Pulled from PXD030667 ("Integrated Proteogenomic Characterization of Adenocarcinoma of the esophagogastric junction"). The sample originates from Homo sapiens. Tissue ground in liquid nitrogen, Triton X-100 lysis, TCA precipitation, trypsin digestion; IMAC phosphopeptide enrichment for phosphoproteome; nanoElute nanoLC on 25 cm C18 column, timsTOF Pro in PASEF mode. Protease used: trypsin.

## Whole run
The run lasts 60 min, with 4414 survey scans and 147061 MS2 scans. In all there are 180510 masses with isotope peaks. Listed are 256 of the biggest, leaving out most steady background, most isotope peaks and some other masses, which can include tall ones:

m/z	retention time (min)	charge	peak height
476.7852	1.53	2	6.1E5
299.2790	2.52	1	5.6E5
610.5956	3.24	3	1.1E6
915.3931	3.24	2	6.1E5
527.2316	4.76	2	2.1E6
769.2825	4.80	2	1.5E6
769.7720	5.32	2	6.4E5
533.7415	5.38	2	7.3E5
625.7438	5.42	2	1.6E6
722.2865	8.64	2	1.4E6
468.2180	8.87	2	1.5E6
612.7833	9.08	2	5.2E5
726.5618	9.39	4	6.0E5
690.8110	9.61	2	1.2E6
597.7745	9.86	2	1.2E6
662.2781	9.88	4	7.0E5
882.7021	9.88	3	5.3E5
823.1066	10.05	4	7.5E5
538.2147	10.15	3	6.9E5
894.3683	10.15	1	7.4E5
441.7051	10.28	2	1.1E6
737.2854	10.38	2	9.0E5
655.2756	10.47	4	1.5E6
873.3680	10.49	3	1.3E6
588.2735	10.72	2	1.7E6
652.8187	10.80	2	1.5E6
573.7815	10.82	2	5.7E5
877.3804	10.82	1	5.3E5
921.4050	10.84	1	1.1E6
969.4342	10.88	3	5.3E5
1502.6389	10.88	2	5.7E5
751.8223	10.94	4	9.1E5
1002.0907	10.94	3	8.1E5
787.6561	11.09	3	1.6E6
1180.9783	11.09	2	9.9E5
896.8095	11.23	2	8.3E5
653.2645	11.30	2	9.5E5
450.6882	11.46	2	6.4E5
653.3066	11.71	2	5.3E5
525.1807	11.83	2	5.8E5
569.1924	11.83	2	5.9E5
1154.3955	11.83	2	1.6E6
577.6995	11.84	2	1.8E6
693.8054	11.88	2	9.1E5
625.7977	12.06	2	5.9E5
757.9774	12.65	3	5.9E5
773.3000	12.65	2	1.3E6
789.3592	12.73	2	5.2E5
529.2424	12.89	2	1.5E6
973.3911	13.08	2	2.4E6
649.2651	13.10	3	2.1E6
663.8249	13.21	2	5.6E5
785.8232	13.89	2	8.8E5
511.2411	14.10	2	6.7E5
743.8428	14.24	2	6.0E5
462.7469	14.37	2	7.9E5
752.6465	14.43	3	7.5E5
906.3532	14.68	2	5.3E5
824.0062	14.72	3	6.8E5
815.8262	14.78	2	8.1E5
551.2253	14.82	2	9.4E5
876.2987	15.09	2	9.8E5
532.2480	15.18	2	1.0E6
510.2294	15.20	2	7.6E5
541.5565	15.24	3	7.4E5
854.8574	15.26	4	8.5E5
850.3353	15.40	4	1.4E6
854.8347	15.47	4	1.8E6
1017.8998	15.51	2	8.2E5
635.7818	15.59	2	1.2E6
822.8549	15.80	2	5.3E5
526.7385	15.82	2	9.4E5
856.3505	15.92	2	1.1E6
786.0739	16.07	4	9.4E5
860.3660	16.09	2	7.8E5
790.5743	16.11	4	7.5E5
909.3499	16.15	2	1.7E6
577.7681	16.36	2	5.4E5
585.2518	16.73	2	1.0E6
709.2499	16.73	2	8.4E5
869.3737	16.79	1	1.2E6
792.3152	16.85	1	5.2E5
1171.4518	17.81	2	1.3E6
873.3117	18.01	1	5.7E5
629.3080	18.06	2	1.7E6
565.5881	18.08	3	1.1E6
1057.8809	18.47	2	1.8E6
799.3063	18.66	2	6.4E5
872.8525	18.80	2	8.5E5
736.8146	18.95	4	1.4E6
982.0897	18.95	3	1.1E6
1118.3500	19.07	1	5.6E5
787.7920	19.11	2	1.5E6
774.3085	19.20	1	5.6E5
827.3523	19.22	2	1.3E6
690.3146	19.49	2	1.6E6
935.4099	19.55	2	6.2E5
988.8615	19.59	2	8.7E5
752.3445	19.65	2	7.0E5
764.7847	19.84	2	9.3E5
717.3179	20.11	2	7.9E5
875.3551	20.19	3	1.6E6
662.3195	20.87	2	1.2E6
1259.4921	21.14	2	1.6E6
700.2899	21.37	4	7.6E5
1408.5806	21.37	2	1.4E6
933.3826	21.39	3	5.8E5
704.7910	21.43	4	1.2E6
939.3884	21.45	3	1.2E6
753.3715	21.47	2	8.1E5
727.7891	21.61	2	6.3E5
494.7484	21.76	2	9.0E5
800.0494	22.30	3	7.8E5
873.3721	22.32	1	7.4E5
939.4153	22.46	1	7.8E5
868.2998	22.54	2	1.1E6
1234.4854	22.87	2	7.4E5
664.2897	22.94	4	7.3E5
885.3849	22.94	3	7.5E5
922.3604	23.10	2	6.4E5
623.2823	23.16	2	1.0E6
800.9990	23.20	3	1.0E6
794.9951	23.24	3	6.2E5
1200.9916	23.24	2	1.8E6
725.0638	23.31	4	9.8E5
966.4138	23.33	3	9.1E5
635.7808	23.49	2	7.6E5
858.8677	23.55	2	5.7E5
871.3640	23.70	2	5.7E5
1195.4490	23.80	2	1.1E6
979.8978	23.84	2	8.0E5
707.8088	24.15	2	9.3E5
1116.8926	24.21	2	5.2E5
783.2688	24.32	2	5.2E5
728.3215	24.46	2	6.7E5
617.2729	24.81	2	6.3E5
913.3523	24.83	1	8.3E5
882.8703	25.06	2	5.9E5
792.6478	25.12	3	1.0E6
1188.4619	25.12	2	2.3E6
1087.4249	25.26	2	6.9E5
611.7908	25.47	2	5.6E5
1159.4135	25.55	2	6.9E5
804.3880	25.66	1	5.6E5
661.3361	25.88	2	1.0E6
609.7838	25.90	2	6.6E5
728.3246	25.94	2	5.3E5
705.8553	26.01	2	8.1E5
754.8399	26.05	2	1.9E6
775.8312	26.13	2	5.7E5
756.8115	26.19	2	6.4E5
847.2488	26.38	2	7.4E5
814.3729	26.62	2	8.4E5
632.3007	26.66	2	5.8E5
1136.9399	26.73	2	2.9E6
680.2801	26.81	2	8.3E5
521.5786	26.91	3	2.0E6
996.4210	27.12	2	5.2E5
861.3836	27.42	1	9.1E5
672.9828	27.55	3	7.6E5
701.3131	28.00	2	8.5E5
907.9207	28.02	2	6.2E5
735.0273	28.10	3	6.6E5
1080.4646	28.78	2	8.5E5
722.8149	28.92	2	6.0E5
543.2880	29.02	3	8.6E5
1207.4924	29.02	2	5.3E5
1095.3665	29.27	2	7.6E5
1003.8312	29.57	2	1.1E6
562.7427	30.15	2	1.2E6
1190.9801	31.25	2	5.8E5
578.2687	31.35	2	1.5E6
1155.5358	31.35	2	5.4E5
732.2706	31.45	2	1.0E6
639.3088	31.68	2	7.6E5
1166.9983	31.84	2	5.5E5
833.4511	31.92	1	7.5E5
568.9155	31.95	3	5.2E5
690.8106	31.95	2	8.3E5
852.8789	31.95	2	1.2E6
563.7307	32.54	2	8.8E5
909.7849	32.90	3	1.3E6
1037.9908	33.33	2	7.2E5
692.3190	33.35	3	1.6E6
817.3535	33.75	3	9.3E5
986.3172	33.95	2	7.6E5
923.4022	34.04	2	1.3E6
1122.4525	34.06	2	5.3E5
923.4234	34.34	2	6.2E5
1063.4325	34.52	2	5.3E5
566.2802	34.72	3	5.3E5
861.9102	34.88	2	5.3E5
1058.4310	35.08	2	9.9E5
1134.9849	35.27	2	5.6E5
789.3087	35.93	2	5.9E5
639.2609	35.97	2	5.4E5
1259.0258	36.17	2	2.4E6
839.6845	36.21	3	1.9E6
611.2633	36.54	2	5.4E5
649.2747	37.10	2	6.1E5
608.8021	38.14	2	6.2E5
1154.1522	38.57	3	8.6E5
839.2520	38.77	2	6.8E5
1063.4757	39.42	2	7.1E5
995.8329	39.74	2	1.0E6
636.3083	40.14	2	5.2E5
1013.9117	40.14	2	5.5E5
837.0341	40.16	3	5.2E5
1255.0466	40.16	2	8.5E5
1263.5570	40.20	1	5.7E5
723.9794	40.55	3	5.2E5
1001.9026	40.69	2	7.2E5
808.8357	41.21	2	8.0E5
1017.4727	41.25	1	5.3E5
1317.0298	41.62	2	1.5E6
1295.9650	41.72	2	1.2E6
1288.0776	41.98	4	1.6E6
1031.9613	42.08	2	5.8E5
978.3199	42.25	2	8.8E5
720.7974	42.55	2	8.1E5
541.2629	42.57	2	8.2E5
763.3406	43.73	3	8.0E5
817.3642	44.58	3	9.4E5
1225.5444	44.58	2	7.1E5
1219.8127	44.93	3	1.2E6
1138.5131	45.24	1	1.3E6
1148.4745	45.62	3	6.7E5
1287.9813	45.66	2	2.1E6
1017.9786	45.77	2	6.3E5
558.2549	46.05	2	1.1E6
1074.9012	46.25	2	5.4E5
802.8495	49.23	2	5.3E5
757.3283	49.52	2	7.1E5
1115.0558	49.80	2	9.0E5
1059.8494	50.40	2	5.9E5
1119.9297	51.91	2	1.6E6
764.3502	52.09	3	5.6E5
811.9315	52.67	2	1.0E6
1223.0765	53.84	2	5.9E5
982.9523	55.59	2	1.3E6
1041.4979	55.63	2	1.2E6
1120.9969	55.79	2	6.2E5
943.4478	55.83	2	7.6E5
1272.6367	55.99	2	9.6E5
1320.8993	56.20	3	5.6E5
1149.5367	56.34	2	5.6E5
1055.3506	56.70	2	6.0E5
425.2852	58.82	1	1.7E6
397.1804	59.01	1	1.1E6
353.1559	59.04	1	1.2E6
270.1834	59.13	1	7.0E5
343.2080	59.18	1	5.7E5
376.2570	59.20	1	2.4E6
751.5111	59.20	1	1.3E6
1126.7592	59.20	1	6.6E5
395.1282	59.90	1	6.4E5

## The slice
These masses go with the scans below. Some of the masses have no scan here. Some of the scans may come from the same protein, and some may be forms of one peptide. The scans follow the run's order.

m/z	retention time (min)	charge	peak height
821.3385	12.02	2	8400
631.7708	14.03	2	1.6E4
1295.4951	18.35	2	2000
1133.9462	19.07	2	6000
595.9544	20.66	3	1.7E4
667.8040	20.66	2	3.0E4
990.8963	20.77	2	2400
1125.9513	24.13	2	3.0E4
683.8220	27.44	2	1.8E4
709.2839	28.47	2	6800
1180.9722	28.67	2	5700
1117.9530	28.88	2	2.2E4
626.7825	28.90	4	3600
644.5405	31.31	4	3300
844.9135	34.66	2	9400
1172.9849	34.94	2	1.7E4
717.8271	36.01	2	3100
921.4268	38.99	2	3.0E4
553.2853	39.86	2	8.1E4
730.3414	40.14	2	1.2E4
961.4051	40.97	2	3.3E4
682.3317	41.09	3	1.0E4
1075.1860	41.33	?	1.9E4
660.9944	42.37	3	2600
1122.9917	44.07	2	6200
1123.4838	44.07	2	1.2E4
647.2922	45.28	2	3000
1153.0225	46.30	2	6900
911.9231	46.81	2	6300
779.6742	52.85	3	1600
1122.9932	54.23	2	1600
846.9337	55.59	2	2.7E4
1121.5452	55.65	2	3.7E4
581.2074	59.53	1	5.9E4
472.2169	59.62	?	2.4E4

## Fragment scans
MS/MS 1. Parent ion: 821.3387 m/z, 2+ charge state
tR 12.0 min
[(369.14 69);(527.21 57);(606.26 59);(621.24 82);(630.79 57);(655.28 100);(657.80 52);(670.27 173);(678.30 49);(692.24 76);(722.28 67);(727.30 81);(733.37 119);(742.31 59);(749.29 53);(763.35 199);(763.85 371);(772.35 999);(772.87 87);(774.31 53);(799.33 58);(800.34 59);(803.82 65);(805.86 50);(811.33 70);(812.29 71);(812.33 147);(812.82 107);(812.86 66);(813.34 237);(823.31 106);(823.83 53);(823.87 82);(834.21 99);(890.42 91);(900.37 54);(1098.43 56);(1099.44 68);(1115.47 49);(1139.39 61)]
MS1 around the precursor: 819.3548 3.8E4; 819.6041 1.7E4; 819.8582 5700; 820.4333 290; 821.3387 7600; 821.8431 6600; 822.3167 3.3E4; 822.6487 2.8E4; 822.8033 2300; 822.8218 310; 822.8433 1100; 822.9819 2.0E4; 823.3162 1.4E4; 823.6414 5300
Rank 1: STNSHQSS(ph)TENELK (confidence 85%) or STNSHQSST(ph)ENELK (confidence 10%)
From: R3H domain-containing protein 1 (R3HDM1, Q15032)
Fragment matches (first sequence):
mz,ion
527.21,b5
655.28,b6
670.27,y11 2+
678.30,y12-H3PO4 2+
727.30,y12 2+
733.37,y6
742.31,b7
772.35,precursor-H3PO4 2+
811.33,b8-H3PO4
812.33,precursor-H2O 2+
812.82,precursor-NH3 2+
900.37,y7
1098.43,y9-NH3
1099.44,y9-NH3 isotope
1115.47,y9
1139.39,b10

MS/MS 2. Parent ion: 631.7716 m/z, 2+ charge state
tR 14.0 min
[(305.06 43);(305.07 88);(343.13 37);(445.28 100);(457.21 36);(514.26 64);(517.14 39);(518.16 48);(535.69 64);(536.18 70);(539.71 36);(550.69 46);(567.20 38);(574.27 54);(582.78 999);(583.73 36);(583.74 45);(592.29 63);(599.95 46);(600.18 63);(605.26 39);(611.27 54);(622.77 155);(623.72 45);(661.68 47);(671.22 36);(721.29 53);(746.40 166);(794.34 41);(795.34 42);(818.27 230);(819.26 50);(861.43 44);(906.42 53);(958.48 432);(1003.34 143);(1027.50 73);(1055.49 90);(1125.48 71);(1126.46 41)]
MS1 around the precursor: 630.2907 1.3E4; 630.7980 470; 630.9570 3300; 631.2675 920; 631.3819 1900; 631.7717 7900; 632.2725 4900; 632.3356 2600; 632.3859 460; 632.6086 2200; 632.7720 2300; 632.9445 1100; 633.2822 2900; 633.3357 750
Rank 1: HS(ph)PDTAEGQLK (confidence 99%)
From: Rapamycin-insensitive companion of mTOR (RICTOR, Q6R327)
Fragment matches:
mz,ion
305.06,b2
445.28,y4
517.14,b4
582.78,precursor-H3PO4 2+
600.18,b5-H2O
622.77,precursor-H2O 2+
671.22,b6-H2O
746.40,y7
818.27,b7
861.43,y8
958.48,y9
1003.34,b9
1027.50,y10-H3PO4
1125.48,y10

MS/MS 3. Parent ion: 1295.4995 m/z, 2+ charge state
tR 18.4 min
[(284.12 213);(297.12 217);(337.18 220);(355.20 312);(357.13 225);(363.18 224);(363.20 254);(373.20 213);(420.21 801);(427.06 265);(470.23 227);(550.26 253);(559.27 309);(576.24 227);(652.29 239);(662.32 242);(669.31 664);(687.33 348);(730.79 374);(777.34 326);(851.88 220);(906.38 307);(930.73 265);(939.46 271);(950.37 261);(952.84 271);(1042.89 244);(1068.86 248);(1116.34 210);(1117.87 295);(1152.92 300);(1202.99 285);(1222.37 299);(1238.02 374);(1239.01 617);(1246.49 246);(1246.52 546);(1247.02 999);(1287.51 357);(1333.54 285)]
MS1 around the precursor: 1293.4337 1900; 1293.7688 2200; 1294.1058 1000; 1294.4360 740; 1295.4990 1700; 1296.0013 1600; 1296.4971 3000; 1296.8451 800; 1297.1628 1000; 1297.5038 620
Rank 1: ALTSADGASEEQS(ph)QNDEDNQGSEK (confidence 80%) or ALTSADGAS(ph)EEQSQNDEDNQGSEK (confidence 10%)
From: Small ribosomal subunit protein mS27 (MRPS27, Q92552)
Fragment matches (first sequence):
mz,ion
355.20,b4-H2O
373.20,b4
420.21,y4
559.27,b6
662.32,y6
669.31,b8-H2O
687.33,b8
730.79,y13-H3PO4 2+
777.34,y7
906.38,y8
1152.92,y21 2+
1246.49,y11-NH3
1246.52,precursor-H3PO4 2+
1247.02,precursor-H3PO4 2+ isotope

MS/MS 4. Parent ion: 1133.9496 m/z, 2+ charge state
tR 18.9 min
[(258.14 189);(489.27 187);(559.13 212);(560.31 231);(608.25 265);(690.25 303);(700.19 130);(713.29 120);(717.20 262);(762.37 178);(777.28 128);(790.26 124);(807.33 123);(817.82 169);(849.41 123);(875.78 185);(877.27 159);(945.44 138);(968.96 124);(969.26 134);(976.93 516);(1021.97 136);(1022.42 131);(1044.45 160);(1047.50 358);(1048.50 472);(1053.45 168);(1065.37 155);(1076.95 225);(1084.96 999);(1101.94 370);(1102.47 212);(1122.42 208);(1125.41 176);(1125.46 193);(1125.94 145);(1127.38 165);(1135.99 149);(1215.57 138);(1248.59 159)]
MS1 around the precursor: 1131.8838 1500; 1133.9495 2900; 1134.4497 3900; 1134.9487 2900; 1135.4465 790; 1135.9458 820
Rank 1: M(ox)S(ph)PM(ox)GTASGSNSPTSDSASVQR (confidence 65%) or M(ox)SPM(ox)GTAS(ph)GSNSPTSDSASVQR (confidence 10%) or M(ox)SPM(ox)GTASGSNS(ph)PTSDSASVQR (confidence 5%) or M(ox)SPM(ox)GTASGS(ph)NSPTSDSASVQR (confidence 5%)
From: AN1-type zinc finger protein 5 (ZFAND5, O76080)
Fragment matches (first sequence):
mz,ion
258.14,internal-ASV
489.27,y4
559.13,b4
560.31,y5
690.25,b7-H3PO4
717.20,b6
762.37,y7
777.28,b8-H3PO4
849.41,y8
976.93,y20 2+
1047.50,y10
1084.96,precursor-H3PO4 2+
1101.94,precursor-CH4SO 2+
1122.42,b12-H3PO4
1248.59,y12

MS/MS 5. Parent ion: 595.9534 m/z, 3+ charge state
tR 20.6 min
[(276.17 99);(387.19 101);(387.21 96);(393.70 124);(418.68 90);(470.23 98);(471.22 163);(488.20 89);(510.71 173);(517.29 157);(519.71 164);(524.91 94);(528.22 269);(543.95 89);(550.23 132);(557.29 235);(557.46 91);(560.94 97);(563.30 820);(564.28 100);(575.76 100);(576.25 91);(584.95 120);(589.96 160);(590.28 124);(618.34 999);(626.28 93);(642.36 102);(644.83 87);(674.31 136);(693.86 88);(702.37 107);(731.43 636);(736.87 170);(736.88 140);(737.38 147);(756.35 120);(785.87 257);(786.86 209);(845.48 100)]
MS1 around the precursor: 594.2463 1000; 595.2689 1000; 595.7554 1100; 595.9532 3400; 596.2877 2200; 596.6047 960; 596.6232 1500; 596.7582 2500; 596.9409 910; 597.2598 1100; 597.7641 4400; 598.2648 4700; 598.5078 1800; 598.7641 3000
Rank 1: SKS(ph)VKEDSNLTLQEK (confidence 80%) or SKSVKEDS(ph)NLTLQEK (confidence 10%)
From: Ras GTPase-activating-like protein IQGAP1 (IQGAP1, P46940)
Fragment matches (first sequence):
mz,ion
387.19,y3-NH3
418.68,b7-H2O 2+
517.29,y4
519.71,b9-NH3 2+
528.22,b9 2+
563.30,precursor-H3PO4 3+
575.76,b10-H2O 2+
576.25,b10-NH3 2+
589.96,precursor-H2O 3+
590.28,precursor-NH3 3+
618.34,y5
626.28,b11-H2O 2+
702.37,y12 2+
731.43,y6
736.88,y13-H3PO4 2+
737.38,y13-H3PO4 2+ isotope
785.87,y13 2+
845.48,y7

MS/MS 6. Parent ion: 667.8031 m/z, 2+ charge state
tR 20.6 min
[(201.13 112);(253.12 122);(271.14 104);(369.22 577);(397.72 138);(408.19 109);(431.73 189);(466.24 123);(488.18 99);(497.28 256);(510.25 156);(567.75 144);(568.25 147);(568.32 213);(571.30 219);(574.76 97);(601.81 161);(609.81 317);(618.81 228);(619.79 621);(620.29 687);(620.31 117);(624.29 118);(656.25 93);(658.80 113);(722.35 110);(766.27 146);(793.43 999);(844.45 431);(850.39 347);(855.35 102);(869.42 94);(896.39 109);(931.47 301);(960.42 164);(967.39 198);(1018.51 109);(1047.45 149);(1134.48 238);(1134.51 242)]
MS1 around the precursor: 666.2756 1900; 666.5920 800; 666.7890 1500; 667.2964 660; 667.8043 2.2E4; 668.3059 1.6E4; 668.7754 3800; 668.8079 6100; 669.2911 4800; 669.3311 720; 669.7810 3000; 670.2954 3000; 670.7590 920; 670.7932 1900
Rank 1: SLSSS(ph)PQAQPPR (confidence 99%)
From: GRIP1-associated protein 1 (GRIPAP1, Q4V328)
Fragment matches:
mz,ion
369.22,y3
431.73,y8-H3PO4 2+
497.28,y4
567.75,y10 2+
568.25,y10 2+ isotope
568.32,y5
618.81,precursor-H3PO4 2+
624.29,y11 2+
658.80,precursor-H2O 2+
793.43,y7
960.42,y8
1047.45,y9
1134.51,y10

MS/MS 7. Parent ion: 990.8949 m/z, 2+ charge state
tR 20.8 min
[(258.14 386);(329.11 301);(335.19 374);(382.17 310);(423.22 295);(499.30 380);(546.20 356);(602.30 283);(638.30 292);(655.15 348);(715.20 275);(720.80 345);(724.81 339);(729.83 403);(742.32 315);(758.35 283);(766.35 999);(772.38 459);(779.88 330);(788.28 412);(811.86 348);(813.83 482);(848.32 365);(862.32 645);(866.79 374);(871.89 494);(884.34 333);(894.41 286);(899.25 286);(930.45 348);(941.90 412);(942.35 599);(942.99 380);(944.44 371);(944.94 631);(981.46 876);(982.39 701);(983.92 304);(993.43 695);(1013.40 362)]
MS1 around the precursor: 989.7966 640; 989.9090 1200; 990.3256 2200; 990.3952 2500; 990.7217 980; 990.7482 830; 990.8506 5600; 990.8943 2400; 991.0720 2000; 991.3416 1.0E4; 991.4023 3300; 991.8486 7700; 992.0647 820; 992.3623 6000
Rank 1: SGISGC(cam)S(ph)DGVSQEGSASSTK (confidence 70%)
From: Rapamycin-insensitive companion of mTOR (RICTOR, Q6R327), if the peptide is right
Fragment matches:
mz,ion
258.14,b3
335.19,y3
766.35,y8
862.32,y17 2+
894.41,y9
941.90,precursor-H3PO4 2+

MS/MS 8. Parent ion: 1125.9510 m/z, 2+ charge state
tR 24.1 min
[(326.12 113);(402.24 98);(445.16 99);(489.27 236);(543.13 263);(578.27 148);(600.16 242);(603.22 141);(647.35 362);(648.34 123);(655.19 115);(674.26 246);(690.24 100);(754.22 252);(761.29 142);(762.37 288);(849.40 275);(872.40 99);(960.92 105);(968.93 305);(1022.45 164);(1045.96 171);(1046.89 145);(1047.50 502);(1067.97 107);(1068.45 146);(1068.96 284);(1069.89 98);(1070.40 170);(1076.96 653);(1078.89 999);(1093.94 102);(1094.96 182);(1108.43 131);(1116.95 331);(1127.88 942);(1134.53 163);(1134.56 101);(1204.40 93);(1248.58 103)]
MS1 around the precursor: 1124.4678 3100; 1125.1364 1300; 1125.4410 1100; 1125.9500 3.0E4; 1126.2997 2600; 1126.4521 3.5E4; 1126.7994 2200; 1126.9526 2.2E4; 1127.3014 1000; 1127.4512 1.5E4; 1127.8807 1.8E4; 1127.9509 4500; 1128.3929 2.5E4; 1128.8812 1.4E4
Rank 1: M(ox)S(ph)PMGTASGSNSPTSDSASVQR (confidence 80%) or MS(ph)PM(ox)GTASGSNSPTSDSASVQR (confidence 10%)
From: AN1-type zinc finger protein 5 (ZFAND5, O76080)
Fragment matches (first sequence):
mz,ion
402.24,y3
445.16,b4-H3PO4
489.27,y4
543.13,b4
600.16,b5
603.22,b6-H3PO4
647.35,y6
674.26,b7-H3PO4
754.22,b7-H2O
761.29,b8-H3PO4
762.37,y7
849.40,y8
968.93,y20 2+
1047.50,y10
1076.96,precursor-H3PO4 2+
1093.94,precursor-CH4SO 2+
1116.95,precursor-H2O 2+
1134.53,y11
1204.40,b12
1248.58,y12

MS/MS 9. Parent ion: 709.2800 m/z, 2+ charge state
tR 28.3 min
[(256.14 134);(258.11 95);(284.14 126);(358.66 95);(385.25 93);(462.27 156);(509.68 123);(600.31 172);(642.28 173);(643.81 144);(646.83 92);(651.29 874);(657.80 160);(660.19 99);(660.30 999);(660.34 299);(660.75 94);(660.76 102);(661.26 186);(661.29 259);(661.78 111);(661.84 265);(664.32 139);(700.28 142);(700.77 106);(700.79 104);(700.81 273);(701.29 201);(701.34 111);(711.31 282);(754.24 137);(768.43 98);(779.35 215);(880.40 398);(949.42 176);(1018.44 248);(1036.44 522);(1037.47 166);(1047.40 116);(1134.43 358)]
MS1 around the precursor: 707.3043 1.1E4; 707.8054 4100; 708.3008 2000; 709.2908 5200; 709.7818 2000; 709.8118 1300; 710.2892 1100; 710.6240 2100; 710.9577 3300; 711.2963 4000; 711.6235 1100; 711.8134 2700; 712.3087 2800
Rank 1: PWSS(ph)TDSDSSLR (confidence 95%)
From: R3H domain-containing protein 1 (R3HDM1, Q15032)
Fragment matches:
mz,ion
256.14,a2
284.14,b2
462.27,y4
660.30,precursor-H3PO4 2+
660.76,y11 2+
664.32,y6
700.28,precursor-H2O 2+
700.77,precursor-NH3 2+
754.24,b6
779.35,y7
880.40,y8
949.42,y9-H3PO4
1036.44,y10-H3PO4
1047.40,y9
1134.43,y10

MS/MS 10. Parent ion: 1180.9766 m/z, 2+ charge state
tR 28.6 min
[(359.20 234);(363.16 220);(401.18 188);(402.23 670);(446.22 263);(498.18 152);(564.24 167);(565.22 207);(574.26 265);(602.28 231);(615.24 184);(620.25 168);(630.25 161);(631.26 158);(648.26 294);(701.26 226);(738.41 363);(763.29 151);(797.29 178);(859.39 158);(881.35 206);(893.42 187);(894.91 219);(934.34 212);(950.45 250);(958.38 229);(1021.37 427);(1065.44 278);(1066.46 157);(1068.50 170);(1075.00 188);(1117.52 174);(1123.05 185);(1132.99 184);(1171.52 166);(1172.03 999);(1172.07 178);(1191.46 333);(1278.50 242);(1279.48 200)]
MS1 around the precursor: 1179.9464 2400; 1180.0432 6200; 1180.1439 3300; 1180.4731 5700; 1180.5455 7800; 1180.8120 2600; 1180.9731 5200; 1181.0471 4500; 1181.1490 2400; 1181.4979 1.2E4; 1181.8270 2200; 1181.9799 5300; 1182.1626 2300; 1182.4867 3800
Rank 1: SQSFNTDTTTSGISSM(ox)SSS(ph)PSR (confidence 60%) or SQSFNTDTTTSGISSM(ox)S(ph)SSPSR (confidence 15%) or SQSFNTDTTTSGISSM(ox)SS(ph)SPSR (confidence 10%)
From: Rapamycin-insensitive companion of mTOR (RICTOR, Q6R327)
Fragment matches (first sequence):
mz,ion
359.20,y3
363.16,internal-QSF
564.24,b5
602.28,y6-H3PO4
648.26,b6-NH3
763.29,b7-NH3
881.35,b8
934.34,y8
1021.37,y9
1065.44,b10-H2O
1191.46,y11
1278.50,y12

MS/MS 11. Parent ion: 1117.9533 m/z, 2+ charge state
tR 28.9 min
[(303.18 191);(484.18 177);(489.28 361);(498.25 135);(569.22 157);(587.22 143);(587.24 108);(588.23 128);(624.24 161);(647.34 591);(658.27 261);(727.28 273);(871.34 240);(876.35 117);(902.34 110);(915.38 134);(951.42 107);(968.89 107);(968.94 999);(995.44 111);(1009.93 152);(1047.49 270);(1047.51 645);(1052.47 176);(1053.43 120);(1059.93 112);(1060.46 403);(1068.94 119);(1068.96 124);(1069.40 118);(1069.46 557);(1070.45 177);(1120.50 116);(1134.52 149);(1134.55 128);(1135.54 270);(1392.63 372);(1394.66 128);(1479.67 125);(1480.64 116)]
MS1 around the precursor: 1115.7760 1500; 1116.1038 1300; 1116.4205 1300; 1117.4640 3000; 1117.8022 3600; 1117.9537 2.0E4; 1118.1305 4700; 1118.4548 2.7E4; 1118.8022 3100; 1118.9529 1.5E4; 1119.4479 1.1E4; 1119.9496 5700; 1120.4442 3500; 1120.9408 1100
Rank 1: MS(ph)PMGTASGSNSPTSDSASVQR (confidence 85%)
From: AN1-type zinc finger protein 5 (ZFAND5, O76080)
Fragment matches:
mz,ion
303.18,y2
489.28,y4
587.24,b6-H3PO4
647.34,y6
658.27,b7-H3PO4
968.94,y20 2+
1047.51,y10
1068.96,precursor-H3PO4 2+
1134.55,y11
1392.63,y14
1479.67,y15

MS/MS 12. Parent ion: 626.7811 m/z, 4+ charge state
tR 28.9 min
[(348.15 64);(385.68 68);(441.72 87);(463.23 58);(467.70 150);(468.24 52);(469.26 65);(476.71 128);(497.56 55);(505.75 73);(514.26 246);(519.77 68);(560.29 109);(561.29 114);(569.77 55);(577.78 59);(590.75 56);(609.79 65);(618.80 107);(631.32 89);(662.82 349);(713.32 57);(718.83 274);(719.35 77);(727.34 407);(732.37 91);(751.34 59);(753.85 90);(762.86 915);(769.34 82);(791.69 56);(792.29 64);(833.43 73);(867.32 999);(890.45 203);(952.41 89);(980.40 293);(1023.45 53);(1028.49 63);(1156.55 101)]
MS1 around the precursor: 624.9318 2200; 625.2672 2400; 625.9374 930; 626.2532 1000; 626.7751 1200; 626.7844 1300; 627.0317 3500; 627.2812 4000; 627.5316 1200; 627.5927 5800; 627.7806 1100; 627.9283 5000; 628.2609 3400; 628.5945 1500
Rank 1: LRS(ph)EEDGLAEAPEHGTTATFHR (confidence 99%)
From: Proprotein convertase subtilisin/kexin type 9 (PCSK9, Q8NBP7)
Fragment matches:
mz,ion
348.15,b5 2+
441.72,b8-H3PO4 2+
514.26,y9 2+
560.29,y4
569.77,y10-H2O 2+
590.75,b10 2+
618.80,y11-NH3 2+
631.32,y5
662.82,y12 2+
718.83,y13-NH3 2+
727.34,y13 2+
732.37,y6
753.85,y14-H2O 2+
762.86,y14 2+
769.34,b7-H3PO4
792.29,b6-H2O
833.43,y7
867.32,b7
890.45,y8
952.41,a8
980.40,b8
1023.45,b19 2+
1156.55,y10

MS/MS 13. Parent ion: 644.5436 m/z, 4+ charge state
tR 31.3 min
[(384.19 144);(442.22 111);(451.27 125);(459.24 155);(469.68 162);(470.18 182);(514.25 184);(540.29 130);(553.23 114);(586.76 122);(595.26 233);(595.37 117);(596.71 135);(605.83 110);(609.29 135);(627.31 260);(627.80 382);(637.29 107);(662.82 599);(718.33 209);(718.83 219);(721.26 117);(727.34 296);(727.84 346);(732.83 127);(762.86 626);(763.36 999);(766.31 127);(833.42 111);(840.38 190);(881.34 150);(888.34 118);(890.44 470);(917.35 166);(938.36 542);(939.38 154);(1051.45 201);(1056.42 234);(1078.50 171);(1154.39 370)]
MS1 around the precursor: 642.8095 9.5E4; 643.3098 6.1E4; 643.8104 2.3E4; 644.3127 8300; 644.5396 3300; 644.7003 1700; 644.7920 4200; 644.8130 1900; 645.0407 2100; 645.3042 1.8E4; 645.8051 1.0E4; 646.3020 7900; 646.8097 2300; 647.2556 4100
Against scan 12, this peptide measures about 71.05 Da heavier. Recurring here: scan 12's y7, y8, y9 2+, y12 2+, y13 2+ and y14 2+. Moved by the same mass: that scan's b7 to 938.36 (b8 here), b8 to 1051.45 (b9 here).
Rank 1: ALRS(ph)EEDGLAEAPEHGTTATFHR (confidence 99%)
From: Proprotein convertase subtilisin/kexin type 9 (PCSK9, Q8NBP7)
Fragment matches:
mz,ion
442.22,y12 3+
459.24,y3
469.68,b8 2+
470.18,b8 2+ isotope
514.25,y9 2+
553.23,b10-NH3 2+
627.31,y11 2+
627.80,y11 2+ isotope
662.82,y12 2+
718.33,y13-H2O 2+
718.83,y13-NH3 2+
727.34,y13 2+
727.84,y13 2+ isotope
762.86,y14 2+
763.36,y14 2+ isotope
766.31,b6
833.42,y7
840.38,b8-H3PO4
881.34,b7
890.44,y8
938.36,b8
1051.45,b9

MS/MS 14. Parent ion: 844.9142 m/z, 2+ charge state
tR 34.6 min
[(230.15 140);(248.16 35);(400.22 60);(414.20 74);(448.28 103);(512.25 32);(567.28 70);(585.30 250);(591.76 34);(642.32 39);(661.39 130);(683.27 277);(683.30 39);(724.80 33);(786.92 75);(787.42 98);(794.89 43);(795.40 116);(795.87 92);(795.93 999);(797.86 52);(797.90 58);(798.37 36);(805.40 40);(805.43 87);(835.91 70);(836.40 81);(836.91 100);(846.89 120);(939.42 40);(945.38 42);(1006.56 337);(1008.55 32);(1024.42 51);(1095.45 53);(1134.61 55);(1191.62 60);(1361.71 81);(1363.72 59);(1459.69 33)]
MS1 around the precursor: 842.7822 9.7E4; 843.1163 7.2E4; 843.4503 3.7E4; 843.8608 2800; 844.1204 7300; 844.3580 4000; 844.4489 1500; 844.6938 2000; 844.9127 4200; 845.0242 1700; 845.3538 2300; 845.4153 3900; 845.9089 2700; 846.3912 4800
Rank 1: TKS(ph)TGGAPTFNVTVTK (confidence 65%) or TKST(ph)GGAPTFNVTVTK (confidence 25%)
From: Profilin-1 (PFN1, P07737)
Fragment matches (first sequence):
mz,ion
230.15,b2
248.16,y2
400.22,b4-H3PO4
448.28,y4
585.30,b7-H3PO4
661.39,y6
683.27,b7
795.93,precursor-H3PO4 2+
835.91,precursor-H2O 2+
836.40,precursor-NH3 2+
836.91,precursor-NH3 2+ isotope
1006.56,y9
1134.61,y11
1361.71,y14-H3PO4
1459.69,y14

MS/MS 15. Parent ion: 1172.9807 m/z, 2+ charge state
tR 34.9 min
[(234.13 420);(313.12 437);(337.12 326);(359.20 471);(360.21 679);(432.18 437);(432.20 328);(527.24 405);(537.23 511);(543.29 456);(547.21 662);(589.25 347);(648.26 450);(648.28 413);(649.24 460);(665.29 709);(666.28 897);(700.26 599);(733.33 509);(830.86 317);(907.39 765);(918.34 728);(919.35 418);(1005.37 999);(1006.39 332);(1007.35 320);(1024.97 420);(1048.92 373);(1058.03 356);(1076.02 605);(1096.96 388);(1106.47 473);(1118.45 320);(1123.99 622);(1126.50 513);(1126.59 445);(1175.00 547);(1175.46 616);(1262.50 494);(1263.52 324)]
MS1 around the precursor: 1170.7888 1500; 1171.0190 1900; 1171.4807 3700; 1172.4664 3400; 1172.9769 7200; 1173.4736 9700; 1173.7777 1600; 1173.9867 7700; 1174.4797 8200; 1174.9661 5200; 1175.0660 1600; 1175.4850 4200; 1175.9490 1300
Rank 1: SQSFNTDTTTSGISSMSSS(ph)PSR (confidence 75%) or SQSFNTDTTTSGISSMSS(ph)SPSR (confidence 5%)
From: Rapamycin-insensitive companion of mTOR (RICTOR, Q6R327)
Fragment matches (first sequence):
mz,ion
359.20,y3
432.18,b4-H2O
547.21,b5-NH3
648.26,b6-NH3
665.29,b6
700.26,y6
733.33,y7-H3PO4
907.39,y9-H3PO4
918.34,y8
1005.37,y9
1118.45,y10
1123.99,precursor-H3PO4 2+
1175.46,y11
1262.50,y12

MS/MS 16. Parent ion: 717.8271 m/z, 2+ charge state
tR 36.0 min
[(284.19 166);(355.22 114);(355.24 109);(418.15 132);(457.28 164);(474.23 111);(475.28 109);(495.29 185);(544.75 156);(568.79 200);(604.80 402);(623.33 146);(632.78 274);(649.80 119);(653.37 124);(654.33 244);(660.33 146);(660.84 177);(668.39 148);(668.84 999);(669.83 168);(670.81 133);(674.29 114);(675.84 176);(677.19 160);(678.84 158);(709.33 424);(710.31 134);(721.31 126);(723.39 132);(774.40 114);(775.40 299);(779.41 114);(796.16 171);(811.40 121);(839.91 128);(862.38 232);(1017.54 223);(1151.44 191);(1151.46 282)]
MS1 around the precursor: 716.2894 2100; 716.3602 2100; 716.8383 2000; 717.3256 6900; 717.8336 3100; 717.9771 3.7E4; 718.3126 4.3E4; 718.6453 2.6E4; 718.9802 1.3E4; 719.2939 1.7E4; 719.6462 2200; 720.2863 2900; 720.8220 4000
Rank 1: unidentified

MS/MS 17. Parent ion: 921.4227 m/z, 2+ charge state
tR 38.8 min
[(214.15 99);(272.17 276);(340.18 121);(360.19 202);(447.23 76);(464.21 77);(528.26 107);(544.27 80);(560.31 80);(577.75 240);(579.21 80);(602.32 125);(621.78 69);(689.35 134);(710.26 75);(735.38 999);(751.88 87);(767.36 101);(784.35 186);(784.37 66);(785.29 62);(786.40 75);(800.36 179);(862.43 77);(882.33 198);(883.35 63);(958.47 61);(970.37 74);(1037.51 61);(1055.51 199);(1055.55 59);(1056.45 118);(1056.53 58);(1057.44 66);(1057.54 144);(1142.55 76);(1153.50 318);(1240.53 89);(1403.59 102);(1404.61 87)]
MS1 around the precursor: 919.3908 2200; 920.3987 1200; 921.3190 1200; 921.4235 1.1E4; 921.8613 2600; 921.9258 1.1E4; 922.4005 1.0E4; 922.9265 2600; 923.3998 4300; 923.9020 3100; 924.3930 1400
Rank 1: LEPVYSPPGS(ph)PPPGDPR (confidence 99%)
From: Ribosomal protein S6 kinase alpha-4 (RPS6KA4, O75676)
Fragment matches:
mz,ion
272.17,y2
340.18,b3
528.26,y11-H3PO4 2+
544.27,internal-PVYSP
602.32,b5
689.35,b6
735.38,y7
786.40,b7
800.36,y15 2+
958.47,y10-H3PO4
1055.51,y11-H3PO4
1056.45,y10
1142.55,y12-H3PO4
1153.50,y11
1240.53,y12
1403.59,y13

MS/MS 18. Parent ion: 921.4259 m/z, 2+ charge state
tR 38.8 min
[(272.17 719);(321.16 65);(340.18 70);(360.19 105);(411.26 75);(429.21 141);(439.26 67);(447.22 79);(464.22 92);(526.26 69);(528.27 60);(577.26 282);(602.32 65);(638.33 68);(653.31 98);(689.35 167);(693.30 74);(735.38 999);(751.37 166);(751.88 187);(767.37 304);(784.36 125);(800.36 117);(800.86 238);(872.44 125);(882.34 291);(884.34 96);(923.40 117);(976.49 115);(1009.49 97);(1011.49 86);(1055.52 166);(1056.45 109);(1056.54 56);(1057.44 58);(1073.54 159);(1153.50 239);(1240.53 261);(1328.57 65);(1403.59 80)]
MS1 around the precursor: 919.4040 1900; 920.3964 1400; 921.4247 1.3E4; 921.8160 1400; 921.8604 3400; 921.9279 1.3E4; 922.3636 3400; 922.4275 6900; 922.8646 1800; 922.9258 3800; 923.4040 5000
The same precursor as scan 17 and at about the same time. The peaks in common include scan 17's b6, y2, y7, y10, y11, y12, y13 and y15 2+.
Rank 1: LEPVYSPPGS(ph)PPPGDPR (confidence 99%)
From: Ribosomal protein S6 kinase alpha-4 (RPS6KA4, O75676)
Fragment matches:
mz,ion
272.17,y2
340.18,b3
411.26,a4
439.26,b4
447.22,internal-PVYS
464.22,internal-PPPGD
528.27,y11-H3PO4 2+
577.26,y11 2+
602.32,b5
638.33,y6
653.31,y13-H3PO4 2+
689.35,b6
693.30,y13-H2O 2+
735.38,y7
751.37,y15-H3PO4 2+
751.88,y15-H3PO4 2+ isotope
800.36,y15 2+
872.44,precursor-H3PO4 2+
1009.49,b10-H3PO4
1055.52,y11-H3PO4
1056.45,y10
1153.50,y11
1240.53,y12
1403.59,y13

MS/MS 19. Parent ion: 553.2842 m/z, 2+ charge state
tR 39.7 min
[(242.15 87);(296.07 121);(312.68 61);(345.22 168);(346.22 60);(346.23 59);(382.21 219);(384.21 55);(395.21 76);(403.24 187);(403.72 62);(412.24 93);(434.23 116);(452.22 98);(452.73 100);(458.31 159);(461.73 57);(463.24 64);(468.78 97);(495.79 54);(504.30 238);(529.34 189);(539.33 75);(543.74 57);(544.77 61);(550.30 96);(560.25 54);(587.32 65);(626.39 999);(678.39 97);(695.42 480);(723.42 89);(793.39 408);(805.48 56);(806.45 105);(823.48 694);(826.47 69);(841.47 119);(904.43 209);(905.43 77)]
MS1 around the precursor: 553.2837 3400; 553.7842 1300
Rank 1: ALQS(ph)PALGLR (confidence 99%)
From: Ras GTPase-activating-like protein IQGAP1 (IQGAP1, P46940)
Fragment matches:
mz,ion
345.22,y3
382.21,b4-H3PO4
412.24,y8-H3PO4 2+
452.22,y8-H2O 2+
452.73,y8-H2O 2+ isotope
458.31,y4
468.78,y9-H3PO4 2+
504.30,precursor-H3PO4 2+
529.34,y5
550.30,b6-H3PO4
626.39,y6
695.42,y7-H3PO4
793.39,y7
823.48,y8-H3PO4

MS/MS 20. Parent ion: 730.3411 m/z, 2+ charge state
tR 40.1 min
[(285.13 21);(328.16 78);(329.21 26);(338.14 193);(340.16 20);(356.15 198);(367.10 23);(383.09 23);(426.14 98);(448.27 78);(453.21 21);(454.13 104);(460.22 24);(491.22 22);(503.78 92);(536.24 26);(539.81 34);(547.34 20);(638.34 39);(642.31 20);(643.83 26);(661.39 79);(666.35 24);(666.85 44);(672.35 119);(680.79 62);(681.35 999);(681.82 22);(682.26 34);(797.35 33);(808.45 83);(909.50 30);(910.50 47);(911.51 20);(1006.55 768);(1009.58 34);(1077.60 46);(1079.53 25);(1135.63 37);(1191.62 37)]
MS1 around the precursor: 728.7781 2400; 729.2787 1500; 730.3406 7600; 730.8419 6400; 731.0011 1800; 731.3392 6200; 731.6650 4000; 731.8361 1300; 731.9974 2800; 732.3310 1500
Rank 1: S(ph)TGGAPTFNVTVTK (confidence 70%) or ST(ph)GGAPTFNVTVTK (confidence 25%)
From: Profilin-1 (PFN1, P07737)
Fragment matches (first sequence):
mz,ion
329.21,y3-H2O
356.15,b5-H3PO4
383.09,b4
426.14,a5
448.27,y4
453.21,b6-H3PO4
454.13,b5
503.78,y9 2+
547.34,y5
638.34,y13-NH3 2+
661.39,y6
681.35,precursor-H3PO4 2+
808.45,y7
909.50,y8
1006.55,y9
1077.60,y10
1191.62,y12

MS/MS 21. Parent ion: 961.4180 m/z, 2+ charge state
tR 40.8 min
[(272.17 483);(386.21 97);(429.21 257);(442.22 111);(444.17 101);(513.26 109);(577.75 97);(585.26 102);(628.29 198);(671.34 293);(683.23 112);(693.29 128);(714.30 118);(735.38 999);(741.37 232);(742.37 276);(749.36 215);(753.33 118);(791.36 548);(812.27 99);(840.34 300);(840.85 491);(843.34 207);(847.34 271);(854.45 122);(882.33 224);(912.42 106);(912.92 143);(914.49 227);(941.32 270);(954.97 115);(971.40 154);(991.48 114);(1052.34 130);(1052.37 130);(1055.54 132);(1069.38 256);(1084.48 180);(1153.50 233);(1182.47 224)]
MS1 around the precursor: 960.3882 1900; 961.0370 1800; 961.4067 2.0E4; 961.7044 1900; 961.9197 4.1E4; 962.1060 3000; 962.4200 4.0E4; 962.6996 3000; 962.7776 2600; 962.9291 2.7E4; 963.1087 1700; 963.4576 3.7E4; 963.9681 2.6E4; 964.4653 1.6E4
Compared with scan 18, the neutral mass is about 79.98 Da heavier. Shared peaks include scan 18's y2, y7 and y11. Shifted by that mass, divided by the ion's charge: scan 18's y15 2+ to 840.34.
Rank 1: LEPVYS(ph)PPGS(ph)PPPGDPR (confidence 90%)
From: Ribosomal protein S6 kinase alpha-4 (RPS6KA4, O75676)
Fragment matches:
mz,ion
272.17,y2
671.34,b6-H3PO4
693.29,y13-H3PO4 2+
735.38,y7
791.36,y15-H3PO4 2+
840.34,y15 2+
840.85,y15 2+ isotope
912.42,precursor-H3PO4 2+
912.92,precursor-H3PO4 2+ isotope
1055.54,y11-H3PO4
1153.50,y11

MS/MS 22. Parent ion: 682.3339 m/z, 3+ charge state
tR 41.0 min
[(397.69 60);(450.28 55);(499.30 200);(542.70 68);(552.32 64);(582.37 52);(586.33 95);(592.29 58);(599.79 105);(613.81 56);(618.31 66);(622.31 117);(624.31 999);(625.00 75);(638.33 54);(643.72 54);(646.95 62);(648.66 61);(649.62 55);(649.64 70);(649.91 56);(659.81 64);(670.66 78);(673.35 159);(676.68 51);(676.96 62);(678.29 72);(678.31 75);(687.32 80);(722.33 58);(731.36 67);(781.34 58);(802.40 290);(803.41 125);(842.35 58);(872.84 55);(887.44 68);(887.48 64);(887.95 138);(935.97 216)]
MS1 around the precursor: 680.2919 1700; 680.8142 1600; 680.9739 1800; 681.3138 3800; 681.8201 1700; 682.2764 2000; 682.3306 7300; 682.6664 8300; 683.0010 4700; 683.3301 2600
Rank 1: SSPPLRT(ph)PDVLESSGPAVR (confidence 85%)
From: Ribosomal protein S6 kinase alpha-4 (RPS6KA4, O75676)
Fragment matches:
mz,ion
499.30,y5
586.33,y6
613.81,y12 2+
622.31,b11 2+
624.31,y17 3+
673.35,y7
676.68,precursor-NH3 3+
678.31,b12-NH3 2+
802.40,y8
887.44,y16 2+
887.95,y16 2+ isotope
935.97,b18 2+

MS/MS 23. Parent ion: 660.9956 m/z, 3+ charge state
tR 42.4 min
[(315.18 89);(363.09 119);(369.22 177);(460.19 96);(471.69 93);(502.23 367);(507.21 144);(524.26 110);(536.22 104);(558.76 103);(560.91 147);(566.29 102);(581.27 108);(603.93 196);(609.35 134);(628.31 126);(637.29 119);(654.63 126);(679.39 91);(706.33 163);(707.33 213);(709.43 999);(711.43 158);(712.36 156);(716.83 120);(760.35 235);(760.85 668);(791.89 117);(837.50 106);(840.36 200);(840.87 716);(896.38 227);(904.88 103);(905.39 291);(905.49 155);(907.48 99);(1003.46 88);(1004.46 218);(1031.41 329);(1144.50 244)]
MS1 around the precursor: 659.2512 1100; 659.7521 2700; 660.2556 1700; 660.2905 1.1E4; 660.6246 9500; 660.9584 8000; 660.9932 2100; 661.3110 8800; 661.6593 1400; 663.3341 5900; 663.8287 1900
Rank 1: ERESPPPS(ph)ALQPVQLPR (confidence 50%) or ERES(ph)PPPSALQPVQLPR (confidence 40%)
From: Myb-related transcription factor, partner of profilin (MYPOP, Q86VE0)
Fragment matches (first sequence):
mz,ion
471.69,b8-H2O 2+
502.23,b4
507.21,b9-H2O 2+
581.27,b5-H2O
709.43,y6
837.50,y7
1031.41,b9
1144.50,b10

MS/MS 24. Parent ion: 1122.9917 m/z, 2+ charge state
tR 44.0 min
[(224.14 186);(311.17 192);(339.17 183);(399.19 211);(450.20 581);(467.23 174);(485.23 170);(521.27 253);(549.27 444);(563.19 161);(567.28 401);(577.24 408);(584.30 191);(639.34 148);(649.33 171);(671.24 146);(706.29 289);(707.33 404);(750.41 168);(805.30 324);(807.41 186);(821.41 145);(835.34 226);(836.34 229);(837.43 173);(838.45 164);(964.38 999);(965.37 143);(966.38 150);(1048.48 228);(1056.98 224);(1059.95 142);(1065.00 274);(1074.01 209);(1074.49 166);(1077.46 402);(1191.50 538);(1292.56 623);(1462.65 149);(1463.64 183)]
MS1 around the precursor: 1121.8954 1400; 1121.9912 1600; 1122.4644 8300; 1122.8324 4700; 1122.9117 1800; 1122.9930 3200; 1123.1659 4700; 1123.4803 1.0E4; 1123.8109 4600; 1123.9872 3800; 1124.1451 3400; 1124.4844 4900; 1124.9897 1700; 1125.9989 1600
Rank 1: QLSSSVT(ph)GLTNIEEENC(cam)QR (confidence 40%) or QLSSS(ph)VTGLTNIEEENC(cam)QR (confidence 35%) or QLS(ph)SSVTGLTNIEEENC(cam)QR (confidence 10%)
From: Ras GTPase-activating-like protein IQGAP1 (IQGAP1, P46940)
Fragment matches (first sequence):
mz,ion
224.14,b2-H2O
311.17,b3-H2O
399.19,b4-NH3
485.23,b5-H2O
577.24,y4
584.30,b6-H2O
706.29,y5
835.34,y6
964.38,y7
1074.01,precursor-H3PO4 2+
1077.46,y8
1191.50,y9
1292.56,y10
1462.65,y12

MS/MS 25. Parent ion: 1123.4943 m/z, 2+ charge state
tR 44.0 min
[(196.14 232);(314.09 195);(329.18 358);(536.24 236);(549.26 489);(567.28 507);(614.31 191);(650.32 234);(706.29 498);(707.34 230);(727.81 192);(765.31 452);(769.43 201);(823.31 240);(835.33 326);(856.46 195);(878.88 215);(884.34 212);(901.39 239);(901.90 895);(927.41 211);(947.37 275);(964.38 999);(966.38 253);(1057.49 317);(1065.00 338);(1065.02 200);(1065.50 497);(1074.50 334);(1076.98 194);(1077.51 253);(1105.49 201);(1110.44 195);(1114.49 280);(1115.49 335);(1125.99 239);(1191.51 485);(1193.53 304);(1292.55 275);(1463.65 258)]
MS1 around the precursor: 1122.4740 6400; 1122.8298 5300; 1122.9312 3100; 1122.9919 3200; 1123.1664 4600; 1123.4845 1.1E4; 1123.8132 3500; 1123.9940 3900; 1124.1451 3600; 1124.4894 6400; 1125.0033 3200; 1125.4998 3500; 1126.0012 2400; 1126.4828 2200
Rank 1: QLSSS(ph)VTGLTNIEEENC(cam)QR selected as M+1 (confidence 35%) or QLSS(ph)SVTGLTNIEEENC(cam)QR selected as M+1 (confidence 25%) or QLSSSVT(ph)GLTNIEEENC(cam)QR selected as M+1 (confidence 25%)
From: Ras GTPase-activating-like protein IQGAP1 (IQGAP1, P46940)
Fragment matches (first sequence):
mz,ion
329.18,b3
706.29,y5
765.31,b7-H2O
835.33,y6
964.38,y7
1191.51,y9
1292.55,y10

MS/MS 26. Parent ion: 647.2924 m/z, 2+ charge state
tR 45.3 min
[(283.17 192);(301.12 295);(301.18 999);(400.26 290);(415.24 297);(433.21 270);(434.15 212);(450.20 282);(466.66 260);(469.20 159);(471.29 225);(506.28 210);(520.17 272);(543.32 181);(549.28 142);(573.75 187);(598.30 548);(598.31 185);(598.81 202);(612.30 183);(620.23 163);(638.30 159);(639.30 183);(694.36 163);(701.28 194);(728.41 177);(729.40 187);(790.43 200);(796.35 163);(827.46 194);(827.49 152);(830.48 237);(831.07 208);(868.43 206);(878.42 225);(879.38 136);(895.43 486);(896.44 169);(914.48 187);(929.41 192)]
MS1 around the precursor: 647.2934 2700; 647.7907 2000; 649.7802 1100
Rank 1: DS(ph)PSVWAAVPGK (confidence 95%)
From: Profilin-1 (PFN1, P07737)
Fragment matches:
mz,ion
283.17,y3-H2O
301.18,y3
471.29,y5
506.28,y10 2+
598.31,precursor-H3PO4 2+
598.81,precursor-H3PO4 2+ isotope
728.41,y7
796.35,b8-H3PO4
827.46,y8
895.43,b9-H3PO4

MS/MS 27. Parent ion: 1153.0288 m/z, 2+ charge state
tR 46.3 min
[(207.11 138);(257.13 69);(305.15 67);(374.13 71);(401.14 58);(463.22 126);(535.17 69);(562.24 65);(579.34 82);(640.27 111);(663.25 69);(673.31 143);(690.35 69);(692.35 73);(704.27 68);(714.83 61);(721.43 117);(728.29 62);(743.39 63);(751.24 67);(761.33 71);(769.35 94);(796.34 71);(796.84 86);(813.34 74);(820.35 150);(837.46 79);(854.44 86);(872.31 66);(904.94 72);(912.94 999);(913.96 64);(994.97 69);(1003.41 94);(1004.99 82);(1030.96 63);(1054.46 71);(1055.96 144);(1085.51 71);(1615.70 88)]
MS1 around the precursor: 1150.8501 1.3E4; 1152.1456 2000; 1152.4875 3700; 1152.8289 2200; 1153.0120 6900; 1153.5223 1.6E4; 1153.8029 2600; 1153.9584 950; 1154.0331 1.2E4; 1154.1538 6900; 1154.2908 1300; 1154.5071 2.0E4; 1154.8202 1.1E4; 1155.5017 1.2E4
Rank 1: AYIDNLM(ox)ADGTC(cam)QDAAIVGYK (confidence 60%)
From: Profilin-1 (PFN1, P07737), if the peptide is right
Fragment matches:
mz,ion
207.11,a2
463.22,b4
579.34,y5
673.31,b6-NH3
690.35,b6
721.43,y7
820.35,b7-NH3
1615.70,y15

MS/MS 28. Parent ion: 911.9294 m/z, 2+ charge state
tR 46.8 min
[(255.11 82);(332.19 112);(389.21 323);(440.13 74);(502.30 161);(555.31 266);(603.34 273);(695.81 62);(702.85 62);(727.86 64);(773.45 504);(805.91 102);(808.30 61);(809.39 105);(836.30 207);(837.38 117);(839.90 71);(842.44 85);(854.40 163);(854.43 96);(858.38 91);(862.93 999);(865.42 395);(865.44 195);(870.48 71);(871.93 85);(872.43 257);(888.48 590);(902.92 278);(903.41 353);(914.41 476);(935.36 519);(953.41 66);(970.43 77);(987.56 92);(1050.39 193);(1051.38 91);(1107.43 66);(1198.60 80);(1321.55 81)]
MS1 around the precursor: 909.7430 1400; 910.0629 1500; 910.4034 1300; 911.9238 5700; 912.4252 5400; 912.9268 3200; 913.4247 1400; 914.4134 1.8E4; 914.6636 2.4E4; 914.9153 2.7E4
Rank 1: DRS(ph)SFYVN(deam)GLTLGGQK (confidence 90%)
From: Profilin-1 (PFN1, P07737)
Fragment matches:
mz,ion
255.11,b2-NH3
332.19,y3
389.21,y4
502.30,y5
603.34,y6
773.45,y8
836.30,b6
837.38,b7-H3PO4
854.40,y15 2+
862.93,precursor-H3PO4 2+
870.48,y9-H2O
888.48,y9
902.92,precursor-H2O 2+
903.41,precursor-NH3 2+
935.36,b7
987.56,y10
1050.39,b8
1107.43,b9
1321.55,b11

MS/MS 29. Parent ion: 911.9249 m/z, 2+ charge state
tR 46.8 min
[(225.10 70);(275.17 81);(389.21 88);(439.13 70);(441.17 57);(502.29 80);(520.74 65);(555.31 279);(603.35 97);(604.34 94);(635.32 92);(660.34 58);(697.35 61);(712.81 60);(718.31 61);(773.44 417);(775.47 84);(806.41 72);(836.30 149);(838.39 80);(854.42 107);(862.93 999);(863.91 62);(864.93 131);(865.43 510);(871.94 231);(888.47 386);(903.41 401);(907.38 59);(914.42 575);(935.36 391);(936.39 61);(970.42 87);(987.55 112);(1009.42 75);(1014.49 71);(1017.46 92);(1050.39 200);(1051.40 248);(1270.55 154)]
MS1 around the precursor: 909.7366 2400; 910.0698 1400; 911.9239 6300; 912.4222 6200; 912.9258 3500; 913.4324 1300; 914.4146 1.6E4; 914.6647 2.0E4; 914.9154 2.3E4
Same precursor as scan 28 and at about the same time. Recurring here: that scan's b7, b8, y4, y5, y6, y8, y9 and y10.
Rank 1: DRS(ph)SFYVN(deam)GLTLGGQK (confidence 85%)
From: Profilin-1 (PFN1, P07737)
Fragment matches:
mz,ion
275.17,y2
389.21,y4
439.13,b3
502.29,y5
603.35,y6
697.35,b13-H3PO4 2+
773.44,y8
836.30,b6
854.42,y15 2+
862.93,precursor-H3PO4 2+
888.47,y9
903.41,precursor-NH3 2+
907.38,a7
935.36,b7
987.55,y10
1009.42,b9-H3PO4
1050.39,b8
1051.40,b8 isotope

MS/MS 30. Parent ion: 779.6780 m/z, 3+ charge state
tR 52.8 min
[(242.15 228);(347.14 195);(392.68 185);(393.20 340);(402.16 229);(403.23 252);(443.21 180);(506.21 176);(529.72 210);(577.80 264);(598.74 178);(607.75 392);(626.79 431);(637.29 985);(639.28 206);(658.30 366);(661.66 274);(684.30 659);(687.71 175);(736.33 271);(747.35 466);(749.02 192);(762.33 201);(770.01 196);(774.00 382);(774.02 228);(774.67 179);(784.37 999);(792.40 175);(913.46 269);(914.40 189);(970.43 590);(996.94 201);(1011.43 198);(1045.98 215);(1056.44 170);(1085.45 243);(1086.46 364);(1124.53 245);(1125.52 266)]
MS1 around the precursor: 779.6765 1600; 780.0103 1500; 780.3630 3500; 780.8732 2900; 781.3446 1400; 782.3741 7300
Rank 1: C(cam)SVIRDS(ph)LLQDGEFSM(ox)DLR (confidence 50%) or C(cam)S(ph)VIRDSLLQDGEFSM(ox)DLR (confidence 40%)
From: Profilin-1 (PFN1, P07737)
Fragment matches (first sequence):
mz,ion
242.15,internal-LQ
347.14,b3
392.68,y6 2+
403.23,y3
506.21,b8 2+
577.80,b10-H3PO4 2+
598.74,y10-NH3 2+
626.79,b10 2+
637.29,y5
684.30,b11 2+
774.00,precursor-NH3 3+
784.37,y6
913.46,b8-H3PO4
970.43,y8
1011.43,b8
1085.45,y9
1124.53,b9
1125.52,b9 isotope

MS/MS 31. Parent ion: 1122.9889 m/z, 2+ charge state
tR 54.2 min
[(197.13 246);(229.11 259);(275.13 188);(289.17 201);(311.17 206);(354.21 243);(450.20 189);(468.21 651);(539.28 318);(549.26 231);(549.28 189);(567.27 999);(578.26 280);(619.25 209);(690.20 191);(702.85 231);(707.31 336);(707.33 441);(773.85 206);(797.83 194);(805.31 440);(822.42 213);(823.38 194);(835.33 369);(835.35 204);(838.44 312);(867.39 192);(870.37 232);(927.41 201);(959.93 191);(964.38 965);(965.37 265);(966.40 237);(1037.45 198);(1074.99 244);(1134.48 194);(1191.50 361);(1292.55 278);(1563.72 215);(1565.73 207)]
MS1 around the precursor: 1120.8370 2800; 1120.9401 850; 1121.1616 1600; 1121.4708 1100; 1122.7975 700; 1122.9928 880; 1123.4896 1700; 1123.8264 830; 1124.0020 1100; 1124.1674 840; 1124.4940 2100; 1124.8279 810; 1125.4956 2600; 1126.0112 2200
Rank 1: QLS(ph)SSVTGLTNIEEENC(cam)QR (confidence 35%) or QLSSS(ph)VTGLTNIEEENC(cam)QR (confidence 30%) or QLSS(ph)SVTGLTNIEEENC(cam)QR (confidence 25%)
From: Ras GTPase-activating-like protein IQGAP1 (IQGAP1, P46940)
Fragment matches (first sequence):
mz,ion
311.17,b3-H3PO4
773.85,y13-NH3 2+
823.38,y14-NH3 2+
835.33,y6
964.38,y7
1037.45,b10-NH3
1191.50,y9
1292.55,y10
1563.72,y13

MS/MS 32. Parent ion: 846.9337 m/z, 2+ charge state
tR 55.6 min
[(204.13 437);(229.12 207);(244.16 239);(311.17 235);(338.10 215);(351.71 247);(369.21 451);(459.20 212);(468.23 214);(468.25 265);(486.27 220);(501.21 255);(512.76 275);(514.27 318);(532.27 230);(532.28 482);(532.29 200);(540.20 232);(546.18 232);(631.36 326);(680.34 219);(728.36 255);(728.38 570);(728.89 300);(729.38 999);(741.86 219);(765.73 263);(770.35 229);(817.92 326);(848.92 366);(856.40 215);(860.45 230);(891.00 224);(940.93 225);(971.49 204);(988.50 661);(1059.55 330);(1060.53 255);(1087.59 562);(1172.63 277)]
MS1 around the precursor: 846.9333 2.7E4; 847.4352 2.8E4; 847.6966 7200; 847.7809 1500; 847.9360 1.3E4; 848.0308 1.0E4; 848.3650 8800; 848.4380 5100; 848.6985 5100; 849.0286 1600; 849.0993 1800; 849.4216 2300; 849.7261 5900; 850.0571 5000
Rank 1: GASM(ox)RSLRVLNC(cam)QGK (confidence 35%)
From: Proprotein convertase subtilisin/kexin type 9 (PCSK9, Q8NBP7), if the peptide is right
Fragment matches:
mz,ion
204.13,y2
1087.59,b10

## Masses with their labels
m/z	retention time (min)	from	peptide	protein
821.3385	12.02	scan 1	STNSHQSS(ph)TENELK (site uncertain)	R3HDM1
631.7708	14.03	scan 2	HS(ph)PDTAEGQLK	RICTOR
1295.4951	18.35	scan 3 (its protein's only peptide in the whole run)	ALTSADGASEEQS(ph)QNDEDNQGSEK (site uncertain)	MRPS27 (rests on one peptide)
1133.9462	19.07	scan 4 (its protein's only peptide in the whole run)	M(ox)S(ph)PM(ox)GTASGSNSPTSDSASVQR (site uncertain)	ZFAND5 (rests on one peptide)
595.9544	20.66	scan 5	SKS(ph)VKEDSNLTLQEK (site uncertain)	IQGAP1
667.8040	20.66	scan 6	SLSSS(ph)PQAQPPR	GRIPAP1
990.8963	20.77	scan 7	SGISGC(cam)S(ph)DGVSQEGSASSTK (uncertain)	RICTOR, if the peptide is right
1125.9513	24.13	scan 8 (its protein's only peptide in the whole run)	M(ox)S(ph)PMGTASGSNSPTSDSASVQR (site uncertain)	ZFAND5 (rests on one peptide)
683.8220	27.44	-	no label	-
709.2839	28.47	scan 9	PWSS(ph)TDSDSSLR	R3HDM1
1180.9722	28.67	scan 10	SQSFNTDTTTSGISSM(ox)SSS(ph)PSR (site uncertain)	RICTOR
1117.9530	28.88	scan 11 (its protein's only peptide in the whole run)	MS(ph)PMGTASGSNSPTSDSASVQR	ZFAND5 (rests on one peptide)
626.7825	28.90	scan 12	LRS(ph)EEDGLAEAPEHGTTATFHR	PCSK9
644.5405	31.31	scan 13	ALRS(ph)EEDGLAEAPEHGTTATFHR	PCSK9
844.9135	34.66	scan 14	TKS(ph)TGGAPTFNVTVTK (site uncertain)	PFN1
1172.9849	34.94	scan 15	SQSFNTDTTTSGISSMSSS(ph)PSR (site uncertain)	RICTOR
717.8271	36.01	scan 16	no label	-
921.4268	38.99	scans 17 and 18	LEPVYSPPGS(ph)PPPGDPR	RPS6KA4
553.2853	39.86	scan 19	ALQS(ph)PALGLR	IQGAP1
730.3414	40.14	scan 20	S(ph)TGGAPTFNVTVTK (site uncertain)	PFN1
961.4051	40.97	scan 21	LEPVYS(ph)PPGS(ph)PPPGDPR	RPS6KA4
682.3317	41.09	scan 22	SSPPLRT(ph)PDVLESSGPAVR	RPS6KA4
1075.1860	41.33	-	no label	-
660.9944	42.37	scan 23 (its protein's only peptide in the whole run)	ERESPPPS(ph)ALQPVQLPR (site uncertain)	MYPOP (rests on one peptide)
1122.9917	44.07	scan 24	QLSSSVT(ph)GLTNIEEENC(cam)QR (site uncertain)	IQGAP1
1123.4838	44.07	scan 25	QLSSS(ph)VTGLTNIEEENC(cam)QR selected as M+1 (site uncertain)	IQGAP1
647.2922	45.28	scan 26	DS(ph)PSVWAAVPGK	PFN1
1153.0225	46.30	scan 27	AYIDNLM(ox)ADGTC(cam)QDAAIVGYK (uncertain)	PFN1, if the peptide is right
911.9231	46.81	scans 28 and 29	DRS(ph)SFYVN(deam)GLTLGGQK	PFN1
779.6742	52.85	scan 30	C(cam)SVIRDS(ph)LLQDGEFSM(ox)DLR (site uncertain)	PFN1
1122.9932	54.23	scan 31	QLS(ph)SSVTGLTNIEEENC(cam)QR (site uncertain)	IQGAP1
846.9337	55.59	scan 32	GASM(ox)RSLRVLNC(cam)QGK (only a guess)	PCSK9, if the peptide is right
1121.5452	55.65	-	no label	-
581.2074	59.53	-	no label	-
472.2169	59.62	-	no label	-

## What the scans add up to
- Scans 1 and 9: 2 peptides of R3H domain-containing protein 1 (R3HDM1, Q15032). These scans cover residues 340-353 and 359-370 of its 1099 residues.
- Scans 2, 10 and 15: 2 peptides of Rapamycin-insensitive companion of mTOR (RICTOR, Q6R327). These scans cover residues 264-274 and 1217-1238 of its 1708 residues. Scan 7 may belong here too.
- Scans 5, 19, 24, 25 and 31: 3 peptides of Ras GTPase-activating-like protein IQGAP1 (IQGAP1, P46940). These scans cover residues 327-336, 478-496 and 1441-1455 of its 1657 residues.
- Scans 12 and 13: 2 peptides of Proprotein convertase subtilisin/kexin type 9 (PCSK9, Q8NBP7). These scans cover residues 44-66 of its 692 residues. Scan 32 may belong here too.
- Scans 14, 20, 26, 28, 29 and 30: 5 peptides of Profilin-1 (PFN1, P07737). These scans cover residues 27-38 and 55-105 of its 140 residues. Scan 27 may belong here too.
- Scans 17, 18, 21 and 22: 2 peptides of Ribosomal protein S6 kinase alpha-4 (RPS6KA4, O75676). These scans cover residues 338-354 and 681-699 of its 772 residues.